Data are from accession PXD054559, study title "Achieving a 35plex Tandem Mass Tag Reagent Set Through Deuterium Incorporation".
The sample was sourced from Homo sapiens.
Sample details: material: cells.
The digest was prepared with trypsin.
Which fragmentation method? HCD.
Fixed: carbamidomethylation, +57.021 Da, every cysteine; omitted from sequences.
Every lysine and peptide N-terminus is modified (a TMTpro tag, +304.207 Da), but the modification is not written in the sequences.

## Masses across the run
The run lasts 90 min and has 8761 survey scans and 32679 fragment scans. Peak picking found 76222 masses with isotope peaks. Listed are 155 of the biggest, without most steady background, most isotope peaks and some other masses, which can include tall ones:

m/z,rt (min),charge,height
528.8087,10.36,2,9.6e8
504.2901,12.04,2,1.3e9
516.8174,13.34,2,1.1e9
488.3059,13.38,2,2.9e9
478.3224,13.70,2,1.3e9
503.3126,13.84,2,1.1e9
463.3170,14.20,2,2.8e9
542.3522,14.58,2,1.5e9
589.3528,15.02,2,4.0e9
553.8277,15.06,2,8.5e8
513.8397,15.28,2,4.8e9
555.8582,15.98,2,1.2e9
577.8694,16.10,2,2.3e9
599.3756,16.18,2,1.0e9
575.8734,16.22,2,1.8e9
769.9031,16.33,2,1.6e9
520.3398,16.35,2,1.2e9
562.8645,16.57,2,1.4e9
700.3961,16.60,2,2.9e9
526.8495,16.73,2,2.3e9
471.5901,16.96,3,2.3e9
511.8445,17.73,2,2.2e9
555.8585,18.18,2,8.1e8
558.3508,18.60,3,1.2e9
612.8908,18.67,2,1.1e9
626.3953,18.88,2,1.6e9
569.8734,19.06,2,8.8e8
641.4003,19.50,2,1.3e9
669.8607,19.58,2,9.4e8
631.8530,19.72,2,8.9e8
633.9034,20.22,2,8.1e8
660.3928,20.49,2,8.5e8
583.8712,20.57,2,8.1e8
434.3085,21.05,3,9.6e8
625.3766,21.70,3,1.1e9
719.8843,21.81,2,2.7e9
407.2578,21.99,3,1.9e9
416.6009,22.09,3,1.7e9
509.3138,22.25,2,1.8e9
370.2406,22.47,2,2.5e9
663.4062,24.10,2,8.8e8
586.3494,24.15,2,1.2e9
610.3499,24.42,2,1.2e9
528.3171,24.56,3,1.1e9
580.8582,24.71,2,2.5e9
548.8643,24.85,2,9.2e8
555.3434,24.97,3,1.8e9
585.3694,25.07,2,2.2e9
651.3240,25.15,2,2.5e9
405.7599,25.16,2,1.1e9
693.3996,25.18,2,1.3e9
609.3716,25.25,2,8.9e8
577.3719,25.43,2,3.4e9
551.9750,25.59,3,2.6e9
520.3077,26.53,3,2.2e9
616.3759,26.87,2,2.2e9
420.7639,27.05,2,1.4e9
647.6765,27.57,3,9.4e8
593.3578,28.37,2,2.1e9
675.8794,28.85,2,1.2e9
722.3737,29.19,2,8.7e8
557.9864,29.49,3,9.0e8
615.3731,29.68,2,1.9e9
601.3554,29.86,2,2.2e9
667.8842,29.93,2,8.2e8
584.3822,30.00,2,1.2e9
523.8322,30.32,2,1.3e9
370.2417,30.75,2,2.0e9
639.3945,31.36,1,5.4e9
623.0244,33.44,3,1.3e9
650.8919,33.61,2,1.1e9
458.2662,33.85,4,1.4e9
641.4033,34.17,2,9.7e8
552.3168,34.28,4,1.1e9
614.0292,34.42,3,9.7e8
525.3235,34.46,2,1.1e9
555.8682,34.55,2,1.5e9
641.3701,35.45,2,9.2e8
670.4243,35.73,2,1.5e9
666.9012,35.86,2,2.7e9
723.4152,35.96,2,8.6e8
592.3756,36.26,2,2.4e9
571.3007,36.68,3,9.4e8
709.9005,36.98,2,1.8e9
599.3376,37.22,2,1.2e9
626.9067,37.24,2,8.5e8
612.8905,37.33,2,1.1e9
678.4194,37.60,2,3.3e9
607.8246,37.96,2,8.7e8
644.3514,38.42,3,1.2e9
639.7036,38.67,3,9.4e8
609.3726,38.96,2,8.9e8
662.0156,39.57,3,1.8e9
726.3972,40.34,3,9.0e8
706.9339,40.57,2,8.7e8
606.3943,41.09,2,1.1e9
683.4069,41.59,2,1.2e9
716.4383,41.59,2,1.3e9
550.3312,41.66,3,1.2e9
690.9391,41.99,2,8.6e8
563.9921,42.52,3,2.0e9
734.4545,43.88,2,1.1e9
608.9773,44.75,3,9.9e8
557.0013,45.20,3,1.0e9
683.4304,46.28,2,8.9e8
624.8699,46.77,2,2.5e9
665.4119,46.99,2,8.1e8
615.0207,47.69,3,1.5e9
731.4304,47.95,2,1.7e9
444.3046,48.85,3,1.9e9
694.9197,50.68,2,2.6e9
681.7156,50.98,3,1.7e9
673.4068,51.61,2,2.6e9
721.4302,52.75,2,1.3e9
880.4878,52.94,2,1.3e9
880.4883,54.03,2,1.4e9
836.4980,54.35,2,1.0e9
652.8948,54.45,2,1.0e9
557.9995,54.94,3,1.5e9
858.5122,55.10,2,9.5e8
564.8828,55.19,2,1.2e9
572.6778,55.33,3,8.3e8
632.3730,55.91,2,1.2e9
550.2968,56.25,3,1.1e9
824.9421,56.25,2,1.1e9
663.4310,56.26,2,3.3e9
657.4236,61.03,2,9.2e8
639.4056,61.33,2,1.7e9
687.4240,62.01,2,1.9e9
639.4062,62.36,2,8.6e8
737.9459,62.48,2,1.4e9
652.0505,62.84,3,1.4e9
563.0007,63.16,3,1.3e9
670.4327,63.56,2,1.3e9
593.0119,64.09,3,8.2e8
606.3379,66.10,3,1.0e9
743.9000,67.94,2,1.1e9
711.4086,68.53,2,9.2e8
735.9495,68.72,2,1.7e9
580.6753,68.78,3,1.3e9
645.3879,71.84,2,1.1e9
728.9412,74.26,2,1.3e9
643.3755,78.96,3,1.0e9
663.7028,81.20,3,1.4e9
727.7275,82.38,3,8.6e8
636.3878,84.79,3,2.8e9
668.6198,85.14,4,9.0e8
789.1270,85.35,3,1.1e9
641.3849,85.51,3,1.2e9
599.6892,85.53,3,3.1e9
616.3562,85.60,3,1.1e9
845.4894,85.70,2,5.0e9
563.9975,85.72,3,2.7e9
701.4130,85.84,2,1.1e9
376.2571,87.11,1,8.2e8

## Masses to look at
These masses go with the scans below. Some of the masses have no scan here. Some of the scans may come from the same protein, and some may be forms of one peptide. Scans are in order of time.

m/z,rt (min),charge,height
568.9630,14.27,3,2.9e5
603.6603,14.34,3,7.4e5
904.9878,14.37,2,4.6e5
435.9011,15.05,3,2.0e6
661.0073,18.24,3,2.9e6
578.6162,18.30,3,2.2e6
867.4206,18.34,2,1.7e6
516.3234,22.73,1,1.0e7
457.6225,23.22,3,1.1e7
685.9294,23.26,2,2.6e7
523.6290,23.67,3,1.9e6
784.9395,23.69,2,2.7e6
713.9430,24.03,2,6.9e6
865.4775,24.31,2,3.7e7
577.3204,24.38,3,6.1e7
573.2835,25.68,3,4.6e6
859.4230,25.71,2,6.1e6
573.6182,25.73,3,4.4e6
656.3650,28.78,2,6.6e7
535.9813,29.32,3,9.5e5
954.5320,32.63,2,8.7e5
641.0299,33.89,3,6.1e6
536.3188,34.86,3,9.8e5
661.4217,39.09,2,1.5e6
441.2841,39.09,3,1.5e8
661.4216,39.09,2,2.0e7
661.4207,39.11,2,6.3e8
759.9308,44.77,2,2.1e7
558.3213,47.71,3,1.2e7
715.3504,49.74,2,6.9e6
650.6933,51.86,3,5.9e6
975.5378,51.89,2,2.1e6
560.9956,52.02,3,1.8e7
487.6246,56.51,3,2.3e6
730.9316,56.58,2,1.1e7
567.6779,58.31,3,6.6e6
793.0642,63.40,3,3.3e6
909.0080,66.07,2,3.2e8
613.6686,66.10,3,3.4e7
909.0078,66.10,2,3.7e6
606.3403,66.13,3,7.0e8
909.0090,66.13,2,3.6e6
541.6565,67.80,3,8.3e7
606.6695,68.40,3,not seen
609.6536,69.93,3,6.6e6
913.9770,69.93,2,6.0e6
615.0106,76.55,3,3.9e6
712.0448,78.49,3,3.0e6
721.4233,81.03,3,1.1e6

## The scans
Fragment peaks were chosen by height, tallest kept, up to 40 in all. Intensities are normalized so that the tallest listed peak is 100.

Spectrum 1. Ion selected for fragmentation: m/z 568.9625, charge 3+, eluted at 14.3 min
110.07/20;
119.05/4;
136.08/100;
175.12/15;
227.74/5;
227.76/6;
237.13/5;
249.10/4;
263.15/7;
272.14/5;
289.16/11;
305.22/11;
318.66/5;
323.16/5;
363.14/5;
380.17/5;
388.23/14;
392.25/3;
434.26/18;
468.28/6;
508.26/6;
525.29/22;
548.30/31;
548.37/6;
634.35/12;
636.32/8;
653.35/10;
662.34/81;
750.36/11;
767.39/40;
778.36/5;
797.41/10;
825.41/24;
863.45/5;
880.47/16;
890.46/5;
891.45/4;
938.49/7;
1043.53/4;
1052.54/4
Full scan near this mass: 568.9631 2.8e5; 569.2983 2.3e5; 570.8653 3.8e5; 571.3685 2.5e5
Fragment matches: 110.07: immonium H, 136.08: immonium Y, 175.12: y1, 237.13: int. HV, 263.15: y4(2+), 272.14: y2-NH3, 289.16: y2, 305.22: intact tag, 318.66: y5-NH3(2+), 380.17: int. NQH, 388.23: y3, 434.26: b1, 508.26: y4-NH3, 525.29: y4, 548.30: b2, 634.35: a3, 636.32: y10(2+), 653.35: y5, 662.34: b3, 750.36: y6-NH3, 767.39: y6, 797.41: a4, 825.41: b4, 863.45: y7-NH3, 880.47: y7, 938.49: b5, 1043.53: y8, 1052.54: b6
Putative IDs:
  ENNYLNQHVNR (99%)

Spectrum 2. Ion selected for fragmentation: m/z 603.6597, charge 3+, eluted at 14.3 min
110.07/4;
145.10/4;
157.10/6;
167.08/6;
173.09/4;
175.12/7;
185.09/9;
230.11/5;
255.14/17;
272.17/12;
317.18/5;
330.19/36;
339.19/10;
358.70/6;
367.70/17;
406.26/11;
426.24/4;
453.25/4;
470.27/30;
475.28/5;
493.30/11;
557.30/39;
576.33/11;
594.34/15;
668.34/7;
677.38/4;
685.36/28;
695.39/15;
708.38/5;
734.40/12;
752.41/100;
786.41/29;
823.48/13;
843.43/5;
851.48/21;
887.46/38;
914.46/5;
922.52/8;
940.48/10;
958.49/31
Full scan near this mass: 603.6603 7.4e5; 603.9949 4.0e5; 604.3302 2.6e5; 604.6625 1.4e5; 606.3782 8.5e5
Fragment matches: 145.10: int. AT-CO, 157.10: int. GV, 167.08: int. SP-H2O, 173.09: int. AT, 175.12: y1, 185.09: int. SP, 230.11: int. TQ, 255.14: y2-NH3, 272.17: y2, 406.26: b1, 453.25: y4-NH3, 470.27: y4, 475.28: b2-H2O, 493.30: b2, 557.30: y5, 576.33: b3-H2O, 594.34: b3, 668.34: y6-NH3, 677.38: b4-H2O, 685.36: y6, 695.39: b4, 734.40: b5-H2O, 752.41: b5, 786.41: y7, 823.48: a6, 851.48: b6, 887.46: y8, 922.52: b7, 940.48: y9-H2O, 958.49: y9
Putative IDs:
  TSTTGVATTQSPTPR (99%)

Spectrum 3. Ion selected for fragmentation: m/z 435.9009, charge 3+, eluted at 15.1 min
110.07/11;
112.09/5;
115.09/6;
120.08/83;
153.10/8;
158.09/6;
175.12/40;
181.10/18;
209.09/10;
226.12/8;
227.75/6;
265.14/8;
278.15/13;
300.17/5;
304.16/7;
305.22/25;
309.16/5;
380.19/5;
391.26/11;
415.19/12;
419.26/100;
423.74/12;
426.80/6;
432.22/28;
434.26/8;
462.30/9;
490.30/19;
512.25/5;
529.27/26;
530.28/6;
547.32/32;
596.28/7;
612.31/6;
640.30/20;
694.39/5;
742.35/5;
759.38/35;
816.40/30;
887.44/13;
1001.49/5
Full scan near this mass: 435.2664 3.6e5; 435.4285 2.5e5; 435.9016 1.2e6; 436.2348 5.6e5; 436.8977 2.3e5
Fragment matches: 112.09: immonium R-NH3, 120.08: immonium F, 153.10: int. T(-18.01)P-CO, 158.09: y1-NH3, 175.12: y1, 181.10: int. T(-18.01)P, 226.12: int. PQ, 265.14: y4(2+), 304.16: y2, 305.22: intact tag, 309.16: int. T(-18.01)PQ, 380.19: y6(2+), 391.26: a1, 415.19: y3-NH3, 419.26: b1, 432.22: y3, 462.30: a2, 490.30: b2, 512.25: y4-NH3, 529.27: y4, 530.28: b3-NH3, 547.32: b3, 612.31: y5, 694.39: b4, 742.35: y6-NH3, 759.38: y6, 816.40: y7, 887.44: y8
Putative IDs:
  NAGFT(-18.01)PQER (90%)

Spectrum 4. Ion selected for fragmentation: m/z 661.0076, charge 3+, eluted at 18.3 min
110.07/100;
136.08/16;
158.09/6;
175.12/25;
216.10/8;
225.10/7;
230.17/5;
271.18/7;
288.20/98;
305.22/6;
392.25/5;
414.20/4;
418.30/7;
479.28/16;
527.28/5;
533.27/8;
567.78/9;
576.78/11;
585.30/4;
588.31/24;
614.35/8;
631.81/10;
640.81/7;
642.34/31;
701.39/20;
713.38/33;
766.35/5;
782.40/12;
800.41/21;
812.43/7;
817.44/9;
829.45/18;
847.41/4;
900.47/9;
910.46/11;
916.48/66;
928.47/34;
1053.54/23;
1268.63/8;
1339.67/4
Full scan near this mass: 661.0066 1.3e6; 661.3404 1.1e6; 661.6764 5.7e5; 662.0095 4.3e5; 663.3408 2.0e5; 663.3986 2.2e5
Fragment matches: 110.07: immonium H, 136.08: immonium Y, 158.09: y1-NH3, 175.12: y1, 216.10: int. SQ, 225.10: int. HS, 271.18: y2-NH3, 288.20: y2, 305.22: intact tag, 392.25: b1, 414.20: int. LGQD, 479.28: b2, 527.28: y9(2+), 533.27: b7(2+), 567.78: b8-H2O(2+), 576.78: b8(2+), 588.31: y5, 614.35: a3, 631.81: b9-H2O(2+), 640.81: b9(2+), 642.34: b3, 701.39: y6, 713.38: b4, 782.40: b5-H2O, 800.41: b5, 812.43: y7-NH3, 829.45: y7, 847.41: b13(2+), 900.47: a6, 910.46: b6-H2O, 916.48: y8, 928.47: b6, 1053.54: y9, 1268.63: y11, 1339.67: y12
Putative IDs:
  SSYASQHSQLGQDLR (99%)

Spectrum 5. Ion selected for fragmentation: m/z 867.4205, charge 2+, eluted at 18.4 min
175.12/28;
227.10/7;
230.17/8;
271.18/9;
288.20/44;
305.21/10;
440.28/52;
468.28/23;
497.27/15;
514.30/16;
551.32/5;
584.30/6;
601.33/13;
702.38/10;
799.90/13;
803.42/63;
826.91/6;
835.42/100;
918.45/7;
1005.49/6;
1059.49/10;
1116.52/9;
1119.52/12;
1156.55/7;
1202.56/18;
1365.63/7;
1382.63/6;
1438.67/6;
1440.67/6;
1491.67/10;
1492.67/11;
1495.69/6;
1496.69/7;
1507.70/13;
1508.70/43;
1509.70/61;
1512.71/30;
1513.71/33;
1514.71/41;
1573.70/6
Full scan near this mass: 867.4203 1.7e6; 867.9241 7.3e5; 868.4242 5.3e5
Fragment matches: 175.12: y1, 227.10: int. PE, 271.18: y2-NH3, 288.20: y2, 305.21: intact tag, 440.28: a1, 468.28: b1, 497.27: y4-NH3, 514.30: y4, 551.32: b2-CH4SO, 584.30: y5-NH3, 601.33: y5, 702.38: y6, 803.42: y7, 835.42: prec-CH4SO(2+), 918.45: y8, 1005.49: y9, 1119.52: y10, 1156.55: b8-CH4SO, 1382.63: b10-CH4SO
Putative IDs:
  YM(+15.99)NSDTTSPELR (99%)

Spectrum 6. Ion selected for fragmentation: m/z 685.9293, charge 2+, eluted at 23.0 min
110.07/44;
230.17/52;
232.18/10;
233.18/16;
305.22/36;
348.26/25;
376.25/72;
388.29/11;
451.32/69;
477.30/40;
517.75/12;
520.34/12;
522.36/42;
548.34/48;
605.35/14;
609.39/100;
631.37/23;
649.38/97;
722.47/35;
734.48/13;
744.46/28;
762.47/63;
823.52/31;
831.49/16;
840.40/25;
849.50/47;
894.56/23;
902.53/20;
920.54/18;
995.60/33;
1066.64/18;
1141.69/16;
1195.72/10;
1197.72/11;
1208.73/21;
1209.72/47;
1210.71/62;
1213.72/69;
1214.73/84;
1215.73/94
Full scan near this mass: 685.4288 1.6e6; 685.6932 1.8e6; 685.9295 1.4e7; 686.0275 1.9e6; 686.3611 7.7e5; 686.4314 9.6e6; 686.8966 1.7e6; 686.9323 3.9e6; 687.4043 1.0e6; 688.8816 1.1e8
Fragment matches: 305.22: intact tag, 348.26: a1, 376.25: b1, 451.32: y1, 477.30: b2, 520.34: a3, 522.36: y2, 548.34: b3, 609.39: y3, 631.37: b4-H2O, 649.38: b4, 722.47: y4, 734.48: a5, 744.46: b5-H2O, 762.47: b5, 823.52: y5, 831.49: b6-H2O, 849.50: b6, 894.56: y6, 902.53: b7-H2O, 920.54: b7, 995.60: y7
Putative IDs:
  ATATISAK (99%)

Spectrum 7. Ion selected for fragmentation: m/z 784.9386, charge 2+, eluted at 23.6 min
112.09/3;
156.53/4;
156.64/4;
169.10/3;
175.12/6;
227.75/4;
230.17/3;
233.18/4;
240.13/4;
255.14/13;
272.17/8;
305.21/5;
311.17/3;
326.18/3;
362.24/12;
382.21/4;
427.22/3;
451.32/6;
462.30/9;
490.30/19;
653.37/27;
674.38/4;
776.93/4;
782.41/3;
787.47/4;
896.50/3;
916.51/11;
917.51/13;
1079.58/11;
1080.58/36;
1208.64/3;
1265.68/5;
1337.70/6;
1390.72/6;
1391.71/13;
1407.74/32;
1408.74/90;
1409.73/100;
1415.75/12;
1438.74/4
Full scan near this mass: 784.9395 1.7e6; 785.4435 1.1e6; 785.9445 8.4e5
Fragment matches: 112.09: immonium R-NH3, 175.12: y1, 240.13: int. PAA, 255.14: y2-NH3, 272.17: y2, 305.21: intact tag, 311.17: int. PAAA, 326.18: y3-NH3, 362.24: b1, 382.21: int. PAAAA, 427.22: int. PSLE, 462.30: a2, 490.30: b2, 653.37: y7, 674.38: b4, 782.41: y8, 787.47: b5, 916.51: b6, 1079.58: y11, 1208.64: b10-H2O
Putative IDs:
  GQPSLEPAAAAPR (99%)

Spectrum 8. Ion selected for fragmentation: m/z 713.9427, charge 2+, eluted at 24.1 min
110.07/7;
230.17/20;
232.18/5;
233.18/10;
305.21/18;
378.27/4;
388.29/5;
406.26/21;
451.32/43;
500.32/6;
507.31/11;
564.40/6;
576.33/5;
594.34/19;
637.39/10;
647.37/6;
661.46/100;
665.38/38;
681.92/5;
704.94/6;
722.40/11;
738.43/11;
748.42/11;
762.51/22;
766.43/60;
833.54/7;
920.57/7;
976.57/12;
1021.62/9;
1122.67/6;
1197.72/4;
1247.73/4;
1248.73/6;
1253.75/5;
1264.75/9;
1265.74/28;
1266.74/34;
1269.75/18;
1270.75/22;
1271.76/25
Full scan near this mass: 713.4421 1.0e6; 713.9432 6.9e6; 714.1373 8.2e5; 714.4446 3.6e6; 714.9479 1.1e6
Fragment matches: 305.21: intact tag, 378.27: a1, 406.26: b1, 451.32: y1, 507.31: b2, 564.40: y2, 576.33: b3-H2O, 594.34: b3, 637.39: a4, 647.37: b4-H2O, 661.46: y3, 665.38: b4, 704.94: prec-H2O(2+), 738.43: a5, 748.42: b5-H2O, 762.51: y4, 766.43: b5, 833.54: y5, 920.57: y6, 976.57: b7, 1021.62: y7
Putative IDs:
  TTSATPLK (99%)

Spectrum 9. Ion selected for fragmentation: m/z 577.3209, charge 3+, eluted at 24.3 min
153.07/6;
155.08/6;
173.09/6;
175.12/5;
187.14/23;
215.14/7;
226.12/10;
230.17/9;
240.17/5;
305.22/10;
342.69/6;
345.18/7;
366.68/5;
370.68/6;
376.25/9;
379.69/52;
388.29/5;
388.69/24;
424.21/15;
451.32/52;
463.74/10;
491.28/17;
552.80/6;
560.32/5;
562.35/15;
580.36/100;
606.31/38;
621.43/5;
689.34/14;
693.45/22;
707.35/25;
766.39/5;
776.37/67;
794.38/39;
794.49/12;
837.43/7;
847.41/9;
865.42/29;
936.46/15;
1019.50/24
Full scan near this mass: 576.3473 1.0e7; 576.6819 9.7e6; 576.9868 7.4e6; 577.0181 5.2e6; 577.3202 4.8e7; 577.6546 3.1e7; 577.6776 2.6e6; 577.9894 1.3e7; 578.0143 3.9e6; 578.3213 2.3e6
Fragment matches: 155.08: int. AT-H2O, 173.09: int. AT, 187.14: int. TI-CO, 215.14: int. TI, 305.22: intact tag, 376.25: b1, 451.32: y1, 491.28: b2, 562.35: y2-H2O, 580.36: y2, 606.31: b3, 689.34: b4-H2O, 693.45: y3, 707.35: b4, 766.39: a5, 776.37: b5-H2O, 794.38: b5, 794.49: y4, 837.43: a6, 847.41: b6-H2O, 865.42: b6, 936.46: b7, 1019.50: b8-H2O
Putative IDs:
  ADDTSAATIEK (99%)

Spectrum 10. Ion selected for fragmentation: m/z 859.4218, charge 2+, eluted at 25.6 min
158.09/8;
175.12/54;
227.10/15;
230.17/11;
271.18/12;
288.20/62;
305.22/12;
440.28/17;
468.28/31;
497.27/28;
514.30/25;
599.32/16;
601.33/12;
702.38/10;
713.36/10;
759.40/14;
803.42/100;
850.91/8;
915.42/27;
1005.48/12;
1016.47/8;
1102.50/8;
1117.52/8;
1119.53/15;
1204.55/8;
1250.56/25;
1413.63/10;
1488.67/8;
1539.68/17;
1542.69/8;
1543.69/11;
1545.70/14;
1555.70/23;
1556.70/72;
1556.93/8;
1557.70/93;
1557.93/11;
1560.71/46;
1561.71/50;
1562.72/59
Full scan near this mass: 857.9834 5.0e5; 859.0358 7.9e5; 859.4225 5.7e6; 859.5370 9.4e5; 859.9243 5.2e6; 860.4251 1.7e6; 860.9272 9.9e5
Relative to scan 5, this peptide measures about 16.00 Da lighter. The peaks in common include that scan's y1, y2, y4, y5, y6, y7, y9 and y10.
Fragment matches: 158.09: y1-NH3, 175.12: y1, 227.10: int. PE, 271.18: y2-NH3, 288.20: y2, 305.22: intact tag, 440.28: a1, 468.28: b1, 497.27: y4-NH3, 514.30: y4, 599.32: b2, 601.33: y5, 702.38: y6, 713.36: b3, 803.42: y7, 850.91: prec-NH3(2+), 915.42: b5, 1005.48: y9, 1016.47: b6, 1102.50: y10-NH3, 1117.52: b7, 1119.53: y10, 1204.55: b8, 1250.56: y11
Putative IDs:
  YMNSDTTSPELR (99%)

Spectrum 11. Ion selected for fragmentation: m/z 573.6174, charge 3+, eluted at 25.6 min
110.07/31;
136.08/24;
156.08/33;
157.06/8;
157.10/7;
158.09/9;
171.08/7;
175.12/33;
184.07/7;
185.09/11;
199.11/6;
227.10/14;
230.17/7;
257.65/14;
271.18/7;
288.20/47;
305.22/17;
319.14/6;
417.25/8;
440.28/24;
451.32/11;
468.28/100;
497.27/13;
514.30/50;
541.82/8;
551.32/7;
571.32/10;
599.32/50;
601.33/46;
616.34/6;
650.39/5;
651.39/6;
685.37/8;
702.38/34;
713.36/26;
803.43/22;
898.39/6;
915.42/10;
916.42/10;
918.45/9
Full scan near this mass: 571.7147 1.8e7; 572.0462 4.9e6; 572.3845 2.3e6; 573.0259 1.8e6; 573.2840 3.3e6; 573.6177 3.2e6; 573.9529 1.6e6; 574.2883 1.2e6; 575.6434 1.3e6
Fragment matches: 136.08: immonium Y, 157.10: int. SP-CO, 158.09: y1-NH3, 175.12: y1, 185.09: int. SP, 199.11: int. PE-CO, 227.10: int. PE, 257.65: y4(2+), 271.18: y2-NH3, 288.20: y2, 305.22: intact tag, 417.25: y3, 440.28: a1, 468.28: b1, 497.27: y4-NH3, 514.30: y4, 571.32: a2, 599.32: b2, 601.33: y5, 685.37: a3, 702.38: y6, 713.36: b3, 803.43: y7, 898.39: b5-NH3, 915.42: b5, 916.42: b5 13C, 918.45: y8
Putative IDs:
  YMNSDTTSPELR at M+1 (99%)

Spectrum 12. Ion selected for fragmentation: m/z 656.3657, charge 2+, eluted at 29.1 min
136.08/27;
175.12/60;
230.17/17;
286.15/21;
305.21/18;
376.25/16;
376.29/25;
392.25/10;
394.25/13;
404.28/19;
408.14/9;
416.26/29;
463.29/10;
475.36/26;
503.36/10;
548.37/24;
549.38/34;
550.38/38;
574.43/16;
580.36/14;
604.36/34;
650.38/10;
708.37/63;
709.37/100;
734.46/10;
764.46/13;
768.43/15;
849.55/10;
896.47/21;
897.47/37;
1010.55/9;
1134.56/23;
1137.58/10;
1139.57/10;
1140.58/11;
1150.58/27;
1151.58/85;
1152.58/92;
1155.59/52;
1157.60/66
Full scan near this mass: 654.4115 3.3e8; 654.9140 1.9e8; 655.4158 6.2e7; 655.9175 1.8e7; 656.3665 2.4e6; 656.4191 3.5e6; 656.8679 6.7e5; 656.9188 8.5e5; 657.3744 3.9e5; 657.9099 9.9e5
Fragment matches: 136.08: immonium Y, 175.12: y1, 286.15: y2-NH3, 305.21: intact tag, 376.25: b1, 408.14: int. DYE, 416.26: y3, 604.36: b3, 708.37: y5, 896.47: b5
Putative IDs:
  AIDYEIQR (95%)

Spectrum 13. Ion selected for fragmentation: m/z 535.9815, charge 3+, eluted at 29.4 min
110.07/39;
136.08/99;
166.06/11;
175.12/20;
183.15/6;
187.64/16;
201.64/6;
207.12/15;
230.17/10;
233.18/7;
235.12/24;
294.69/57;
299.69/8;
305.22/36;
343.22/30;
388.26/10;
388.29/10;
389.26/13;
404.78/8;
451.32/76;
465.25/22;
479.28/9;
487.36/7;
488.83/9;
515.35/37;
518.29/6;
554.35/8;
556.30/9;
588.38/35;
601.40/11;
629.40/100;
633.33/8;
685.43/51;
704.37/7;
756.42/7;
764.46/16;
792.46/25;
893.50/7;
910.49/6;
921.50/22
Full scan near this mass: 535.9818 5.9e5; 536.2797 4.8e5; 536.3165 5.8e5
Fragment matches: 110.07: immonium H, 136.08: immonium Y, 207.12: int. PH-CO, 235.12: int. PH, 294.69: y2(2+), 305.22: intact tag, 343.22: y3(2+), 451.32: y1, 487.36: a2, 515.35: b2, 588.38: y2, 601.40: a3, 629.40: b3, 685.43: y3, 764.46: a4, 792.46: b4, 893.50: a5, 921.50: b5
Putative IDs:
  PLNYEPHK (99%)

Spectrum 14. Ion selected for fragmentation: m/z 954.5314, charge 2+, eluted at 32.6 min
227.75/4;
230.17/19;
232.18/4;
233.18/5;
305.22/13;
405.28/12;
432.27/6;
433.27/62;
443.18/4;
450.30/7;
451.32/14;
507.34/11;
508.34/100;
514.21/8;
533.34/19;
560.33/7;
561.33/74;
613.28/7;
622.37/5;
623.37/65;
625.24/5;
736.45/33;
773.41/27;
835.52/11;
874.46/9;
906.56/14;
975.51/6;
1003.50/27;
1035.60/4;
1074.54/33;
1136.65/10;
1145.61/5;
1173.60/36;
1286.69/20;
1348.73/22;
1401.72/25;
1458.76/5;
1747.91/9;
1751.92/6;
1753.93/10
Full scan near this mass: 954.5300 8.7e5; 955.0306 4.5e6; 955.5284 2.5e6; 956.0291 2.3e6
Fragment matches: 305.22: intact tag, 405.28: a1, 433.27: b1, 443.18: int. PDTE, 451.32: y1, 508.34: y2, 514.21: int. PDTEA, 533.34: a2, 561.33: b2, 613.28: int. PDTEAV, 773.41: b4, 874.46: b5, 975.51: a6, 1003.50: b6, 1074.54: b7, 1145.61: a8, 1173.60: b8, 1286.69: b9
Putative IDs:
  QQPDTEAVLNGK (90%)

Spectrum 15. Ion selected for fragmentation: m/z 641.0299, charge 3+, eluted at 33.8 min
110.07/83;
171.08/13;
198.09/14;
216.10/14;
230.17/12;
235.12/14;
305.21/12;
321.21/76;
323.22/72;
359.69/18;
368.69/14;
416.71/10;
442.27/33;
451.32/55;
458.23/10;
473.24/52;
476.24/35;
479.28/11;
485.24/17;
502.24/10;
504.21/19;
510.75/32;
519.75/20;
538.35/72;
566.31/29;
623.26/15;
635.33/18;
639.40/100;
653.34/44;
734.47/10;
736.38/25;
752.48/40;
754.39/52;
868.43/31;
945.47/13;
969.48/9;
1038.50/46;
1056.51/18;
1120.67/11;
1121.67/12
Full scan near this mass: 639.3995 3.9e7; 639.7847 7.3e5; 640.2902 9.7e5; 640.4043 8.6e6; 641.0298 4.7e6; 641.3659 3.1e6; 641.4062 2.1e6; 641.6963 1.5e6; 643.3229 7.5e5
Fragment matches: 198.09: int. TN-H2O, 216.10: int. TN, 305.21: intact tag, 451.32: y1, 479.28: b2, 538.35: y2, 566.31: b3, 635.33: b4-H2O, 639.40: y3, 653.34: b4, 734.47: y4-H2O, 736.38: b5-H2O, 752.48: y4, 754.39: b5, 868.43: b6, 969.48: b7, 1038.50: b8-H2O, 1056.51: b8
Putative IDs:
  SSSSTNTSLLTSK (99%)

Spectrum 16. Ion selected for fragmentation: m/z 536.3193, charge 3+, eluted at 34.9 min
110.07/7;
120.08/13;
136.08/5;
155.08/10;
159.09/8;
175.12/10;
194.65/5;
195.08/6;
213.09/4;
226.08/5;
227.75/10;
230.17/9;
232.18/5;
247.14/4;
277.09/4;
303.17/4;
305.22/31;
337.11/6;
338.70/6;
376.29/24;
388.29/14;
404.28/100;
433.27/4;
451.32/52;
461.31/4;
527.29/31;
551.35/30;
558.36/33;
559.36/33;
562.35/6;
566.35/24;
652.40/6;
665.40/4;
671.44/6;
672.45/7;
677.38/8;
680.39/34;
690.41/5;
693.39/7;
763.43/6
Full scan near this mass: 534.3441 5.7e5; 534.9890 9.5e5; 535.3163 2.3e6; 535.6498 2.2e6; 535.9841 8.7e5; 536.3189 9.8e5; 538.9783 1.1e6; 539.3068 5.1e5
Fragment matches: no ion series assigned
Putative IDs: unknown

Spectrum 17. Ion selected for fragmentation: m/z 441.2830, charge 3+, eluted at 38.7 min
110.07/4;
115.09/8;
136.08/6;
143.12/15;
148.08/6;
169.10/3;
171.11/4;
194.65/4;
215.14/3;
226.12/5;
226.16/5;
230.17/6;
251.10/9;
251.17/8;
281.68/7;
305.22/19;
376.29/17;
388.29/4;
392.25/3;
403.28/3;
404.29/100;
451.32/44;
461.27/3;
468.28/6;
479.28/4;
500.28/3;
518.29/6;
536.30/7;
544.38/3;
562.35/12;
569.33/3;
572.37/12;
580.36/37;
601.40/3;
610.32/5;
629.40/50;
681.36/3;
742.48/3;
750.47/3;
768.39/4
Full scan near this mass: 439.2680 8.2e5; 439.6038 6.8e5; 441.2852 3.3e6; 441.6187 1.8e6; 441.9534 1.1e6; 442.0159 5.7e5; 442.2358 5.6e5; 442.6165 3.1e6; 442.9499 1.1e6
Fragment matches: 143.12: int. GL-CO, 169.10: int. PA, 171.11: int. GL, 226.12: int. PAG, 226.16: y1(2+), 281.68: y2-H2O(2+), 305.22: intact tag, 376.29: a1, 404.29: b1, 451.32: y1, 544.38: a3, 562.35: y2-H2O, 572.37: b3, 580.36: y2, 601.40: a4, 629.40: b4, 742.48: b5, 750.47: y4
Putative IDs:
  VPAGLEK (98%)

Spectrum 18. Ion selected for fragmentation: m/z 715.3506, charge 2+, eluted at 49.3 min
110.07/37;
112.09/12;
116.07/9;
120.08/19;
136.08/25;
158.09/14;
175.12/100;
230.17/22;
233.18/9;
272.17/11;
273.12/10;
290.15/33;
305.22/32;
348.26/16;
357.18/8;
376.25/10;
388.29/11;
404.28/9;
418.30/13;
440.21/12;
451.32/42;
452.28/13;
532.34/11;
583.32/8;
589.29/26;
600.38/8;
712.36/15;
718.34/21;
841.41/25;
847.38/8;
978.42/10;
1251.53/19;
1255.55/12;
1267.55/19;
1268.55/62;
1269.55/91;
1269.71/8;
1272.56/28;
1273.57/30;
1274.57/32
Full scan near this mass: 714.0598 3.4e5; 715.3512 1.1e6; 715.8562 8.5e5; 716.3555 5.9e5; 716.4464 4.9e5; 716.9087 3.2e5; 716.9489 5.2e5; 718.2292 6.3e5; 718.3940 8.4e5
Fragment matches: 112.09: immonium R-NH3, 120.08: immonium F, 158.09: y1-NH3, 175.12: y1, 273.12: y2-NH3, 290.15: y2, 305.22: intact tag, 452.28: b1, 583.32: b2, 589.29: y5, 712.36: b3, 718.34: y6, 841.41: b4, 847.38: y7, 978.42: y8
Putative IDs:
  FMEELGEDR (99%)

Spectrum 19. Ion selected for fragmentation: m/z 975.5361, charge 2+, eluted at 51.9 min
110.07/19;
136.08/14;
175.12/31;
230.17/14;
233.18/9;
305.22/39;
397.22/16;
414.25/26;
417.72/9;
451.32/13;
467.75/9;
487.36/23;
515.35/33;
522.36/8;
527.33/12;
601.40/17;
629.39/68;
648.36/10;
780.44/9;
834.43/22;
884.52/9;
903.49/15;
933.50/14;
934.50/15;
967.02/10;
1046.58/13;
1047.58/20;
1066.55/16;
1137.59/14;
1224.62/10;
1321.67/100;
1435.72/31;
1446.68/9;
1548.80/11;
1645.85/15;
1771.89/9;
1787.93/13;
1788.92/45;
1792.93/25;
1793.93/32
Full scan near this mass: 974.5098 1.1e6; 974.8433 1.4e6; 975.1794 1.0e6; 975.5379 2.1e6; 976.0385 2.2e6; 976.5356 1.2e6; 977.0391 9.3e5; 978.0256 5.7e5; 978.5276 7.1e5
Fragment matches: 136.08: immonium Y, 175.12: y1, 305.22: intact tag, 397.22: y4-NH3, 414.25: y4, 487.36: a2, 515.35: b2, 527.33: y5, 601.40: a3, 629.39: b3, 884.52: b6, 903.49: y9, 967.02: prec-NH3(2+), 1047.58: b7, 1066.55: y10, 1137.59: y11, 1224.62: y12, 1321.67: y13, 1435.72: y14, 1548.80: y15
Putative IDs:
  PLNPSAYSSTTLPAAR (99%)

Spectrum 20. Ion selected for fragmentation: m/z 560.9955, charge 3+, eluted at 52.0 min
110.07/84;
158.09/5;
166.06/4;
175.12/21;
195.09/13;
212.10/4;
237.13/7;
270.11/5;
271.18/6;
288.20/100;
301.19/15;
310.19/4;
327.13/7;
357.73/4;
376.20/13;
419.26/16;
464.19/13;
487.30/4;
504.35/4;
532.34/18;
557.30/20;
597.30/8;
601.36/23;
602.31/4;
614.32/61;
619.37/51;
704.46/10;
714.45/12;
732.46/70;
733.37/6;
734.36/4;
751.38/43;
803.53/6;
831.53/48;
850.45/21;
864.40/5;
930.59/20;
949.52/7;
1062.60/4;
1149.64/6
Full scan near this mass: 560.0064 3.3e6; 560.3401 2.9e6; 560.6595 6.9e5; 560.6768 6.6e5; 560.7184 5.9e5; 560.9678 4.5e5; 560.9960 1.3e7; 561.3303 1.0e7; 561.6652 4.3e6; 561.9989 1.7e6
Fragment matches: 110.07: immonium H, 158.09: y1-NH3, 175.12: y1, 195.09: int. HG, 212.10: int. GPG, 237.13: int. VH, 270.11: int. PGD, 271.18: y2-NH3, 288.20: y2, 327.13: int. GPGD, 376.20: y7(2+), 419.26: b1, 504.35: a2, 532.34: b2, 557.30: y5, 597.30: y6-NH3, 601.36: b3-H2O, 614.32: y6, 619.37: b3, 704.46: a4, 714.45: b4-H2O, 732.46: b4, 733.37: y7-H2O, 734.36: y7-NH3, 751.38: y7, 803.53: a5, 831.53: b5, 850.45: y8, 930.59: b6, 949.52: y9, 1062.60: y10, 1149.64: y11
Putative IDs:
  NLSLVVHGPGDLR (99%)

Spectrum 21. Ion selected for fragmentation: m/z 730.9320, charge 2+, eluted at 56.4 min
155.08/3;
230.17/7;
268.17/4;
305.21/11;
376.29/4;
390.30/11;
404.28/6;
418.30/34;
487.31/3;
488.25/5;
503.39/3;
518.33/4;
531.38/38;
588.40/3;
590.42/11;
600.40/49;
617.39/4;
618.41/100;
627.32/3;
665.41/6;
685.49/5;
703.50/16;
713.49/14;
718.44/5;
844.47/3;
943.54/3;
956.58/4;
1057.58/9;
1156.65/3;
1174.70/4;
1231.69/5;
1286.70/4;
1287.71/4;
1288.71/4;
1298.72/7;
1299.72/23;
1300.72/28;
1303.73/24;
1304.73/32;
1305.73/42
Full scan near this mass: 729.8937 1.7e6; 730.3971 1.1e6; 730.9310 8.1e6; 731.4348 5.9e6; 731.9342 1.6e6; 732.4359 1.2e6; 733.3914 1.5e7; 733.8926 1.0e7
Fragment matches: 305.21: intact tag, 376.29: a1, 404.28: b1, 487.31: b6(2+), 488.25: y5, 518.33: b2, 617.39: b3, 627.32: y6-NH3, 718.44: b4, 844.47: y8, 943.54: y9, 956.58: b6-NH3, 1057.58: y10
Putative IDs:
  VNVTVRPGLAM (85%)

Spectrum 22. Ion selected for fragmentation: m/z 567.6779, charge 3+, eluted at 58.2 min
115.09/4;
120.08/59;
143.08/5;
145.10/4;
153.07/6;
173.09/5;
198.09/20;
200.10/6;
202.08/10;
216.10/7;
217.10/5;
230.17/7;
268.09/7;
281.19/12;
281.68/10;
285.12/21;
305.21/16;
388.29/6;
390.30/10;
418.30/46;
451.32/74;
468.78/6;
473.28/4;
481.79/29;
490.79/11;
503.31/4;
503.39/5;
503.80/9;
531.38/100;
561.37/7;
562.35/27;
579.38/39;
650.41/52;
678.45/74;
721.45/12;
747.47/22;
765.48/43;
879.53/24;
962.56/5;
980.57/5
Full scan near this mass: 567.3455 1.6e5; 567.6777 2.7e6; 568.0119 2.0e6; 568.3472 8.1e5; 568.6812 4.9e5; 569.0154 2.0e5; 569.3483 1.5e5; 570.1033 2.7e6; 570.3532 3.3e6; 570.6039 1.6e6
Fragment matches: 115.09: int. AA-CO, 120.08: immonium F, 143.08: int. AA, 145.10: int. TA-CO, 173.09: int. TA, 198.09: int. NT-H2O, 200.10: int. AQ, 202.08: int. SN, 216.10: int. NT, 281.68: y2-NH3(2+), 305.21: intact tag, 390.30: a1, 418.30: b1, 451.32: y1, 468.78: y6(2+), 503.39: a2, 531.38: b2, 561.37: y2-H2O, 562.35: y2-NH3, 579.38: y2, 650.41: y3, 678.45: b3, 721.45: y4, 747.47: b4-H2O, 765.48: b4, 879.53: b5, 962.56: b6-H2O, 980.57: b6
Putative IDs:
  LLFSNTAAQK (99%)

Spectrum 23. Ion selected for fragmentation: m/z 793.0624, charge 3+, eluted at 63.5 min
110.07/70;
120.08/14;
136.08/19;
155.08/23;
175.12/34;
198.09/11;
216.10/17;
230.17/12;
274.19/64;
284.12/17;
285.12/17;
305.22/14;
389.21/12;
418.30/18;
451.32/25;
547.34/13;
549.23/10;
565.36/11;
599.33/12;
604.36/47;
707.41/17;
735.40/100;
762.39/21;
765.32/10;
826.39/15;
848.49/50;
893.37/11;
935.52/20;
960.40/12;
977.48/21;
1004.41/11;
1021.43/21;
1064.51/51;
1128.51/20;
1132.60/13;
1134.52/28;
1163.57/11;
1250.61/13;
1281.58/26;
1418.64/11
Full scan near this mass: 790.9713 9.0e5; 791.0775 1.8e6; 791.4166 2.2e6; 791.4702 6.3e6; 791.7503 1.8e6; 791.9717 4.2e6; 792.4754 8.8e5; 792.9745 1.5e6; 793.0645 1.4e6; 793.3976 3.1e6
Fragment matches: 136.08: immonium Y, 175.12: y1, 198.09: int. SQ-H2O, 216.10: int. SQ, 274.19: y2, 305.22: intact tag, 418.30: b1, 547.34: b2, 599.33: y6-CH4SO, 604.36: b3, 707.41: a4, 735.40: b4, 762.39: y7-CH4SO, 826.39: y7, 848.49: b5, 935.52: b6, 977.48: y9-CH4SO, 1064.51: y10-CH4SO, 1128.51: y10, 1132.60: b8-H2O, 1163.57: y11-CH4SO, 1250.61: y12-CH4SO
Putative IDs:
  LEGMLSQSVSSQYNM(+15.99)AGVR (99%)

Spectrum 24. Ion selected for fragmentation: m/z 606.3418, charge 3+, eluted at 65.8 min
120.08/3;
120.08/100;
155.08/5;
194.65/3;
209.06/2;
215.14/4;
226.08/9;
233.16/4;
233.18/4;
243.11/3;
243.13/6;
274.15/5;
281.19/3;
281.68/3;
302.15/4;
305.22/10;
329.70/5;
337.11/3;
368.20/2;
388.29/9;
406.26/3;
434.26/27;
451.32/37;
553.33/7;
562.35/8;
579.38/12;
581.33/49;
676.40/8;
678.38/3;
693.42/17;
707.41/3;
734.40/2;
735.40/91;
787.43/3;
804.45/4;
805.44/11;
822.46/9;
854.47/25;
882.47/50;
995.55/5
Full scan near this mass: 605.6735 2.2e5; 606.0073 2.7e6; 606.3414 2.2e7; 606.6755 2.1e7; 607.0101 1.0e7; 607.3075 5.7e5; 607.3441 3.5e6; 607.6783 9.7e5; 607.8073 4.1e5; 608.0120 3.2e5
Fragment matches: 120.08: immonium F, 155.08: int. PG, 215.14: int. LE-CO, 243.11: int. NQ, 243.13: int. LE, 281.68: y2-NH3(2+), 302.15: int. FPG, 305.22: intact tag, 406.26: a1, 434.26: b1, 451.32: y1, 553.33: a2, 562.35: y2-NH3, 579.38: y2, 581.33: b2, 676.40: y3-NH3, 678.38: b3, 693.42: y3, 707.41: a4, 735.40: b4, 804.45: y4-H2O, 805.44: y4-NH3, 822.46: y4, 854.47: a5, 882.47: b5, 995.55: b6
Putative IDs:
  EFPGFLENQK (99%)

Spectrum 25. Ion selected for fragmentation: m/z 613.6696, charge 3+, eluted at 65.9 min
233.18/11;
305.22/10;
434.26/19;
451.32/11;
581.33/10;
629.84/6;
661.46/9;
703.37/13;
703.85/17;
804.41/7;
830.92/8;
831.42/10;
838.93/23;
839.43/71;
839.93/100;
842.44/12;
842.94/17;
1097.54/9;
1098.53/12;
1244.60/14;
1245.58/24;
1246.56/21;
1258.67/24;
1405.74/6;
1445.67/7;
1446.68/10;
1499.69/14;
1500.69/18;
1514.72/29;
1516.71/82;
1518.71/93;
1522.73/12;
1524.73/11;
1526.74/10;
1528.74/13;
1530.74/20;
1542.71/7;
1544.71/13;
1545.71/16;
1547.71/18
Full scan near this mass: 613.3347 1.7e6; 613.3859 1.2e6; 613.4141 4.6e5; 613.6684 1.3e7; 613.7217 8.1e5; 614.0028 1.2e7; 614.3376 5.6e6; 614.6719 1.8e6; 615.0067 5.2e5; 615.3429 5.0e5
Fragment matches: no ion series assigned
Putative IDs: unknown

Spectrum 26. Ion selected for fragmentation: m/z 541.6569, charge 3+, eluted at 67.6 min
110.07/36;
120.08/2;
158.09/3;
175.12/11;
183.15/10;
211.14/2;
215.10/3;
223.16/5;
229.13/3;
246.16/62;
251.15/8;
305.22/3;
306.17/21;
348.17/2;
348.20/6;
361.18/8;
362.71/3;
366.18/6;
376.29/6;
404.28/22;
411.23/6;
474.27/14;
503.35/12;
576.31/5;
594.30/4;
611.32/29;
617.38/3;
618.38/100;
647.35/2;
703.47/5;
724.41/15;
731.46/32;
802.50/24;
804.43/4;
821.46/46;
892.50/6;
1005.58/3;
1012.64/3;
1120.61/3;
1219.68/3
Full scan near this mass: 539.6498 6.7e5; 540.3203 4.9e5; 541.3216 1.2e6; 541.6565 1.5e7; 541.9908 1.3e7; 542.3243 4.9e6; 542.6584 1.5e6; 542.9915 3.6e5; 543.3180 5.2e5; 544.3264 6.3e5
Fragment matches: 110.07: immonium H, 158.09: y1-NH3, 175.12: y1, 183.15: int. PL-CO, 211.14: int. PL, 215.10: int. VD, 223.16: int. LH-CO, 229.13: y2-NH3, 246.16: y2, 251.15: int. LH, 305.22: intact tag, 306.17: y5(2+), 348.20: int. PLH, 361.18: y3, 362.71: y6(2+), 366.18: int. HLD, 376.29: a1, 404.28: b1, 411.23: y7(2+), 474.27: y4, 503.35: b2, 576.31: int. PLHLD, 594.30: y5-NH3, 611.32: y5, 618.38: b3, 647.35: int. PLHLDA, 703.47: a4, 724.41: y6, 731.46: b4, 802.50: b5, 804.43: y7-NH3, 821.46: y7, 892.50: y8, 1005.58: y9, 1012.64: b7, 1120.61: y10, 1219.68: y11
Putative IDs:
  VVDLAPLHLDAR (99%)

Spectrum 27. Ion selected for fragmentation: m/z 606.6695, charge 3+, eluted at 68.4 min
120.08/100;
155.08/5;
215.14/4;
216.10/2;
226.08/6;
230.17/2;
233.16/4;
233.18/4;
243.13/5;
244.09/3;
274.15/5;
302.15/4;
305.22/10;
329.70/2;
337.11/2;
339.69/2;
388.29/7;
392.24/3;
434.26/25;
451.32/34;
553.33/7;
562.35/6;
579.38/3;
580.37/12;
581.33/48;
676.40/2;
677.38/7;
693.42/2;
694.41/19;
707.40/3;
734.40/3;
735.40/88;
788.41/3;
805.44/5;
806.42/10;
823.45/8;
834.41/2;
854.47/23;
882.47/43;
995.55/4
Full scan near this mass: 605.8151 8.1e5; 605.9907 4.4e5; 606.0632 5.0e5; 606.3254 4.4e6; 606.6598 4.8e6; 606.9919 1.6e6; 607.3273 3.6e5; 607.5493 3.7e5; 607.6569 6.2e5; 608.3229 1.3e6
Relative to scan 24, this peptide measures about 0.98 Da heavier. Shared peaks include scan 24's b1, b2, b4, b5, b6 and y1. Moved by the same mass: scan 24's y2 to 580.37, y3 to 694.41, y4 to 823.45.
Fragment matches: 120.08: immonium F, 155.08: int. PG, 215.14: int. LE-CO, 216.10: int. EN-CO, 226.08: int. EN-H2O, 243.13: int. LE, 244.09: int. EN, 302.15: int. FPG, 305.22: intact tag, 434.26: b1, 451.32: y1, 553.33: a2, 562.35: y2-H2O, 580.37: y2, 581.33: b2, 676.40: y3-H2O, 677.38: y3-NH3, 694.41: y3, 707.40: a4, 735.40: b4, 805.44: y4-H2O, 806.42: y4-NH3, 823.45: y4, 854.47: a5, 882.47: b5, 995.55: b6
Putative IDs:
  EFPGFLENQ(+0.98)K (70%)
  EFPGFLEN(+0.98)QK (30%)
The site of the modification is ambiguous.

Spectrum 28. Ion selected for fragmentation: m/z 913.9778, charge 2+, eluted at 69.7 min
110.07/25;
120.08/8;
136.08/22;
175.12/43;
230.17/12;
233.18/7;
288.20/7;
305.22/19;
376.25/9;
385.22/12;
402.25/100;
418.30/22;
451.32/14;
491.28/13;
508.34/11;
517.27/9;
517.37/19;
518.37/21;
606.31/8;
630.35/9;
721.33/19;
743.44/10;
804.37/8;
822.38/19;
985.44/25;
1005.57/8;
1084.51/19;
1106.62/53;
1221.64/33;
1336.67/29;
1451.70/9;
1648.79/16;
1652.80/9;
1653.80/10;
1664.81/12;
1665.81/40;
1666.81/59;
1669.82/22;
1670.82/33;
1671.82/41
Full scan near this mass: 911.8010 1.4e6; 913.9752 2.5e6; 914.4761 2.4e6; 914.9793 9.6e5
Fragment matches: 136.08: immonium Y, 175.12: y1, 288.20: y2, 305.22: intact tag, 376.25: b1, 385.22: y3-NH3, 402.25: y3, 491.28: b2, 517.27: y4, 606.31: b3, 630.35: y5, 721.33: b4, 743.44: y6, 804.37: b5-H2O, 822.38: b5, 985.44: b6, 1005.57: y8, 1084.51: b7, 1106.62: y9, 1221.64: y10, 1336.67: y11, 1451.70: y12
Putative IDs:
  ADDDTYVILDNLR (99%)

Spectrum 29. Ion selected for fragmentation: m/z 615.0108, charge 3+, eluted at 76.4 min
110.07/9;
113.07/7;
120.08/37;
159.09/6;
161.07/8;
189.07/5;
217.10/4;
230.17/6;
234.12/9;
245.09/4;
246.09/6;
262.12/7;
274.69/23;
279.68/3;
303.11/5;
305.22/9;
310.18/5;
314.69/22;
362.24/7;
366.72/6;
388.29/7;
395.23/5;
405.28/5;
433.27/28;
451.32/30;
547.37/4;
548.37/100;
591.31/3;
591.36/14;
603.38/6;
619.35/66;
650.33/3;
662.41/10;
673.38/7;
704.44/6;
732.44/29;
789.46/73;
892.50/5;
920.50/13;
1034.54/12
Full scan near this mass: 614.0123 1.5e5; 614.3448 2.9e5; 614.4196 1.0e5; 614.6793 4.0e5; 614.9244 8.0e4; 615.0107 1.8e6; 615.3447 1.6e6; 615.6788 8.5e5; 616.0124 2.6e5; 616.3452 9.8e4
Fragment matches: 120.08: immonium F, 159.09: immonium W, 161.07: int. GM-CO, 189.07: int. GM, 234.12: int. NF-CO, 246.09: int. MN, 262.12: int. NF, 274.69: y2(2+), 303.11: int. GMN, 305.22: intact tag, 362.24: b1, 405.28: a2, 433.27: b2, 451.32: y1, 548.37: y2, 591.36: a3, 619.35: b3, 662.41: y3, 704.44: a4, 732.44: b4, 789.46: b5, 892.50: a6, 920.50: b6, 1034.54: b7
Putative IDs:
  GAWLGMNFNPK (99%)

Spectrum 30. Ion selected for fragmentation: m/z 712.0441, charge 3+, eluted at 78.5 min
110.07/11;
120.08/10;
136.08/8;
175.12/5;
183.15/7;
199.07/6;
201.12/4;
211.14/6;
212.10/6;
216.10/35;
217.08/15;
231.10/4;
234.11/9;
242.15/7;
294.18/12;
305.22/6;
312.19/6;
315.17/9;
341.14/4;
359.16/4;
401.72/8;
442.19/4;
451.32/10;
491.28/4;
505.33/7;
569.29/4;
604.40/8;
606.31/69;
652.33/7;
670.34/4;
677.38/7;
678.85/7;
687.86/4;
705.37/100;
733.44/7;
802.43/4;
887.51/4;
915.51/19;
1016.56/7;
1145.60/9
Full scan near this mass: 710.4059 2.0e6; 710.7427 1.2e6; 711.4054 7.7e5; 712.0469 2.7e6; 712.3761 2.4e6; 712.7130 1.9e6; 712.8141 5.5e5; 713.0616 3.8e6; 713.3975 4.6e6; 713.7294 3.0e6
Fragment matches: 183.15: int. PL-CO, 201.12: int. TV, 211.14: int. PL, 216.10: y2-H2O, 217.08: y2-NH3, 231.10: int. TE, 234.11: y2, 242.15: int. LQ, 294.18: int. PLT-H2O, 305.22: intact tag, 312.19: int. PLT, 315.17: int. VSQ, 341.14: int. TEQ-H2O, 359.16: int. TEQ, 491.28: b2, 569.29: int. PLTEQ, 606.31: b3, 670.34: int. PLTEQT, 677.38: a4, 705.37: b4, 802.43: b5, 887.51: a6, 915.51: b6, 1016.56: b7, 1145.60: b8
Putative IDs:
  GEDVPLTEQTVSQVLQS (99%)

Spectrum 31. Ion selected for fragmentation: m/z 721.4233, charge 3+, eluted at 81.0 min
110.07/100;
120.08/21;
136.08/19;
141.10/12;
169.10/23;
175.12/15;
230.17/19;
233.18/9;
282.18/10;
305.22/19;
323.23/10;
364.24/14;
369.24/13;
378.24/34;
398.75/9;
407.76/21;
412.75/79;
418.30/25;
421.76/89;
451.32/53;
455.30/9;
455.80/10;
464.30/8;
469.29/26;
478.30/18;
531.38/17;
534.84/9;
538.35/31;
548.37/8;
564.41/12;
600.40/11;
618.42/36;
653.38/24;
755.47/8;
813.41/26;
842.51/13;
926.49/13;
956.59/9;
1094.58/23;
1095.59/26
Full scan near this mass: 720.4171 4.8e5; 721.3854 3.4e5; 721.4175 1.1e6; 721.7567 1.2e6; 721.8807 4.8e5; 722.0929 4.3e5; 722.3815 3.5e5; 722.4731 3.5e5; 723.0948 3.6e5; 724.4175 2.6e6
Fragment matches: 110.07: immonium H, 141.10: int. PA-CO, 169.10: int. PA, 282.18: int. LPA, 305.22: intact tag, 369.24: b4-H2O(2+), 378.24: b4(2+), 412.75: b5-H2O(2+), 418.30: b1, 421.76: b5(2+), 451.32: y1, 469.29: b6-H2O(2+), 478.30: b6(2+), 531.38: b2, 534.84: b7(2+), 538.35: y2, 600.40: b3-H2O, 618.42: b3, 653.38: y3, 755.47: b4, 813.41: y4, 842.51: b5, 926.49: y5, 1094.58: y7, 1095.59: y7 13C
Putative IDs:
  LLSHSLLPALCDSK (99%)

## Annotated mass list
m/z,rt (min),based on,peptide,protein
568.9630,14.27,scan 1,ENNYLNQHVNR,NUSAP1
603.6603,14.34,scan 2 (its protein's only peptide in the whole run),TSTTGVATTQSPTPR,LMO7 (rests on one peptide)
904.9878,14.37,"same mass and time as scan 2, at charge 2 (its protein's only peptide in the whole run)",TSTTGVATTQSPTPR,LMO7 (rests on one peptide)
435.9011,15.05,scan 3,NAGFT(-18.01)PQER,APEX1
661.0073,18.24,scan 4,SSYASQHSQLGQDLR,PKP4
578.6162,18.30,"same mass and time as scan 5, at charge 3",YM(+15.99)NSDTTSPELR,SIN3A
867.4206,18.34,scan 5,YM(+15.99)NSDTTSPELR,SIN3A
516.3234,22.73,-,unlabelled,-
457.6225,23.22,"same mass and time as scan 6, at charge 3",ATATISAK,WBP11
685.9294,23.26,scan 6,ATATISAK,WBP11
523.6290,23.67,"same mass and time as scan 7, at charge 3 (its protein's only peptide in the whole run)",GQPSLEPAAAAPR,TOR4A (rests on one peptide)
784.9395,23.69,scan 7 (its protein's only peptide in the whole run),GQPSLEPAAAAPR,TOR4A (rests on one peptide)
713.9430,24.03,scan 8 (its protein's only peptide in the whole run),TTSATPLK,NPAT (rests on one peptide)
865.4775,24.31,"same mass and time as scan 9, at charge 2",ADDTSAATIEK,WBP11
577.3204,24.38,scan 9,ADDTSAATIEK,WBP11
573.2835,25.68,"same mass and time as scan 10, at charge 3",YMNSDTTSPELR,SIN3A
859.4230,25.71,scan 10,YMNSDTTSPELR,SIN3A
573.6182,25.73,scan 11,YMNSDTTSPELR at M+1,SIN3A
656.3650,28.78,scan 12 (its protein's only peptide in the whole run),AIDYEIQR,GATB (rests on one peptide)
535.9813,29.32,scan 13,PLNYEPHK,NUSAP1
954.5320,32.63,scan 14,QQPDTEAVLNGK,CLNS1A
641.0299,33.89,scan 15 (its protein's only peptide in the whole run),SSSSTNTSLLTSK,CDKN2AIP (rests on one peptide)
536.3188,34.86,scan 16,unlabelled,-
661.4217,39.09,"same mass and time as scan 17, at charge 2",VPAGLEK,DDT (or a close relative)
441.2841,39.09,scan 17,VPAGLEK,DDT (or a close relative)
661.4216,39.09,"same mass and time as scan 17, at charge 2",VPAGLEK,DDT (or a close relative)
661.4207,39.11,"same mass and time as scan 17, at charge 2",VPAGLEK,DDT (or a close relative)
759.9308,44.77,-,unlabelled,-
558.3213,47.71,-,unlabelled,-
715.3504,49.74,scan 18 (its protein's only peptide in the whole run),FMEELGEDR,ROR2 (rests on one peptide)
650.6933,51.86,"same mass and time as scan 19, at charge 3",PLNPSAYSSTTLPAAR,PKP4
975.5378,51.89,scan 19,PLNPSAYSSTTLPAAR,PKP4
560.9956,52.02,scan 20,NLSLVVHGPGDLR,SORD
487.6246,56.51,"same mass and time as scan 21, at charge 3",VNVTVRPGLAM,DDT (or a close relative)
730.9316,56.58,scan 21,VNVTVRPGLAM,DDT (or a close relative)
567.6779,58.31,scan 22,LLFSNTAAQK,SIN3A
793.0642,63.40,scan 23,LEGMLSQSVSSQYNM(+15.99)AGVR,CLNS1A
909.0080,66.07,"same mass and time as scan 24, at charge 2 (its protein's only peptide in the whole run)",EFPGFLENQK,S100A10 (rests on one peptide)
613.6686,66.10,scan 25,unlabelled,-
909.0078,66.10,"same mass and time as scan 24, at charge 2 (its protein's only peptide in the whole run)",EFPGFLENQK,S100A10 (rests on one peptide)
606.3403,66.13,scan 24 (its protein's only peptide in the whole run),EFPGFLENQK,S100A10 (rests on one peptide)
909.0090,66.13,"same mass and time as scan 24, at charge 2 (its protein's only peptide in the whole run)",EFPGFLENQK,S100A10 (rests on one peptide)
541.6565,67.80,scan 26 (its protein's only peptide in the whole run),VVDLAPLHLDAR,GTF3C3 (rests on one peptide)
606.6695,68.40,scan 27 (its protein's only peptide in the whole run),EFPGFLENQ(+0.98)K (site uncertain),S100A10 (rests on one peptide)
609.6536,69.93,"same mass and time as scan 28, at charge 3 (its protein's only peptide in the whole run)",ADDDTYVILDNLR,C1GALT1 (rests on one peptide)
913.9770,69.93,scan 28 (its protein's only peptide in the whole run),ADDDTYVILDNLR,C1GALT1 (rests on one peptide)
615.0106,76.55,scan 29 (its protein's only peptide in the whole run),GAWLGMNFNPK,MRC2 (rests on one peptide)
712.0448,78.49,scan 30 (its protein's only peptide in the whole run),GEDVPLTEQTVSQVLQS,COPZ1 (rests on one peptide)
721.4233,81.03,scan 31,LLSHSLLPALCDSK,APEX1

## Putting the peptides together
- Scans 1 and 13: 2 peptides of Nucleolar and spindle-associated protein 1 (NUSAP1, Q9BXS6). These scans cover residues 367-374 and 385-395 of its 441 residues.
- Scans 3 and 31: 2 peptides of DNA repair nuclease/redox regulator APEX1 (APEX1, P27695). These scans cover residues 229-237 and 286-299 of its 318 residues.
- Scans 4 and 19: 2 peptides of Plakophilin-4 (PKP4, Q99569). These scans cover residues 255-270 and 388-402 of its 1192 residues.
- Scans 5, 10, 11 and 22: 2 peptides of Paired amphipathic helix protein Sin3a (SIN3A, Q96ST3). These scans cover residues 866-875 and 1105-1116 of its 1273 residues.
- Scans 6 and 9: 2 peptides of WW domain-binding protein 11 (WBP11, Q9Y2W2). These scans cover residues 546-556 and 558-565 of its 641 residues.
- Scans 14 and 23: 2 peptides of Methylosome subunit pICln (CLNS1A, P54105). These scans cover residues 19-30 and 188-206 of its 237 residues.
- Scans 17 and 21: 2 peptides of D-dopachrome decarboxylase (DDT, P30046). These scans cover residues 15-21 and 38-48 of its 118 residues. Each could also come from a close relative.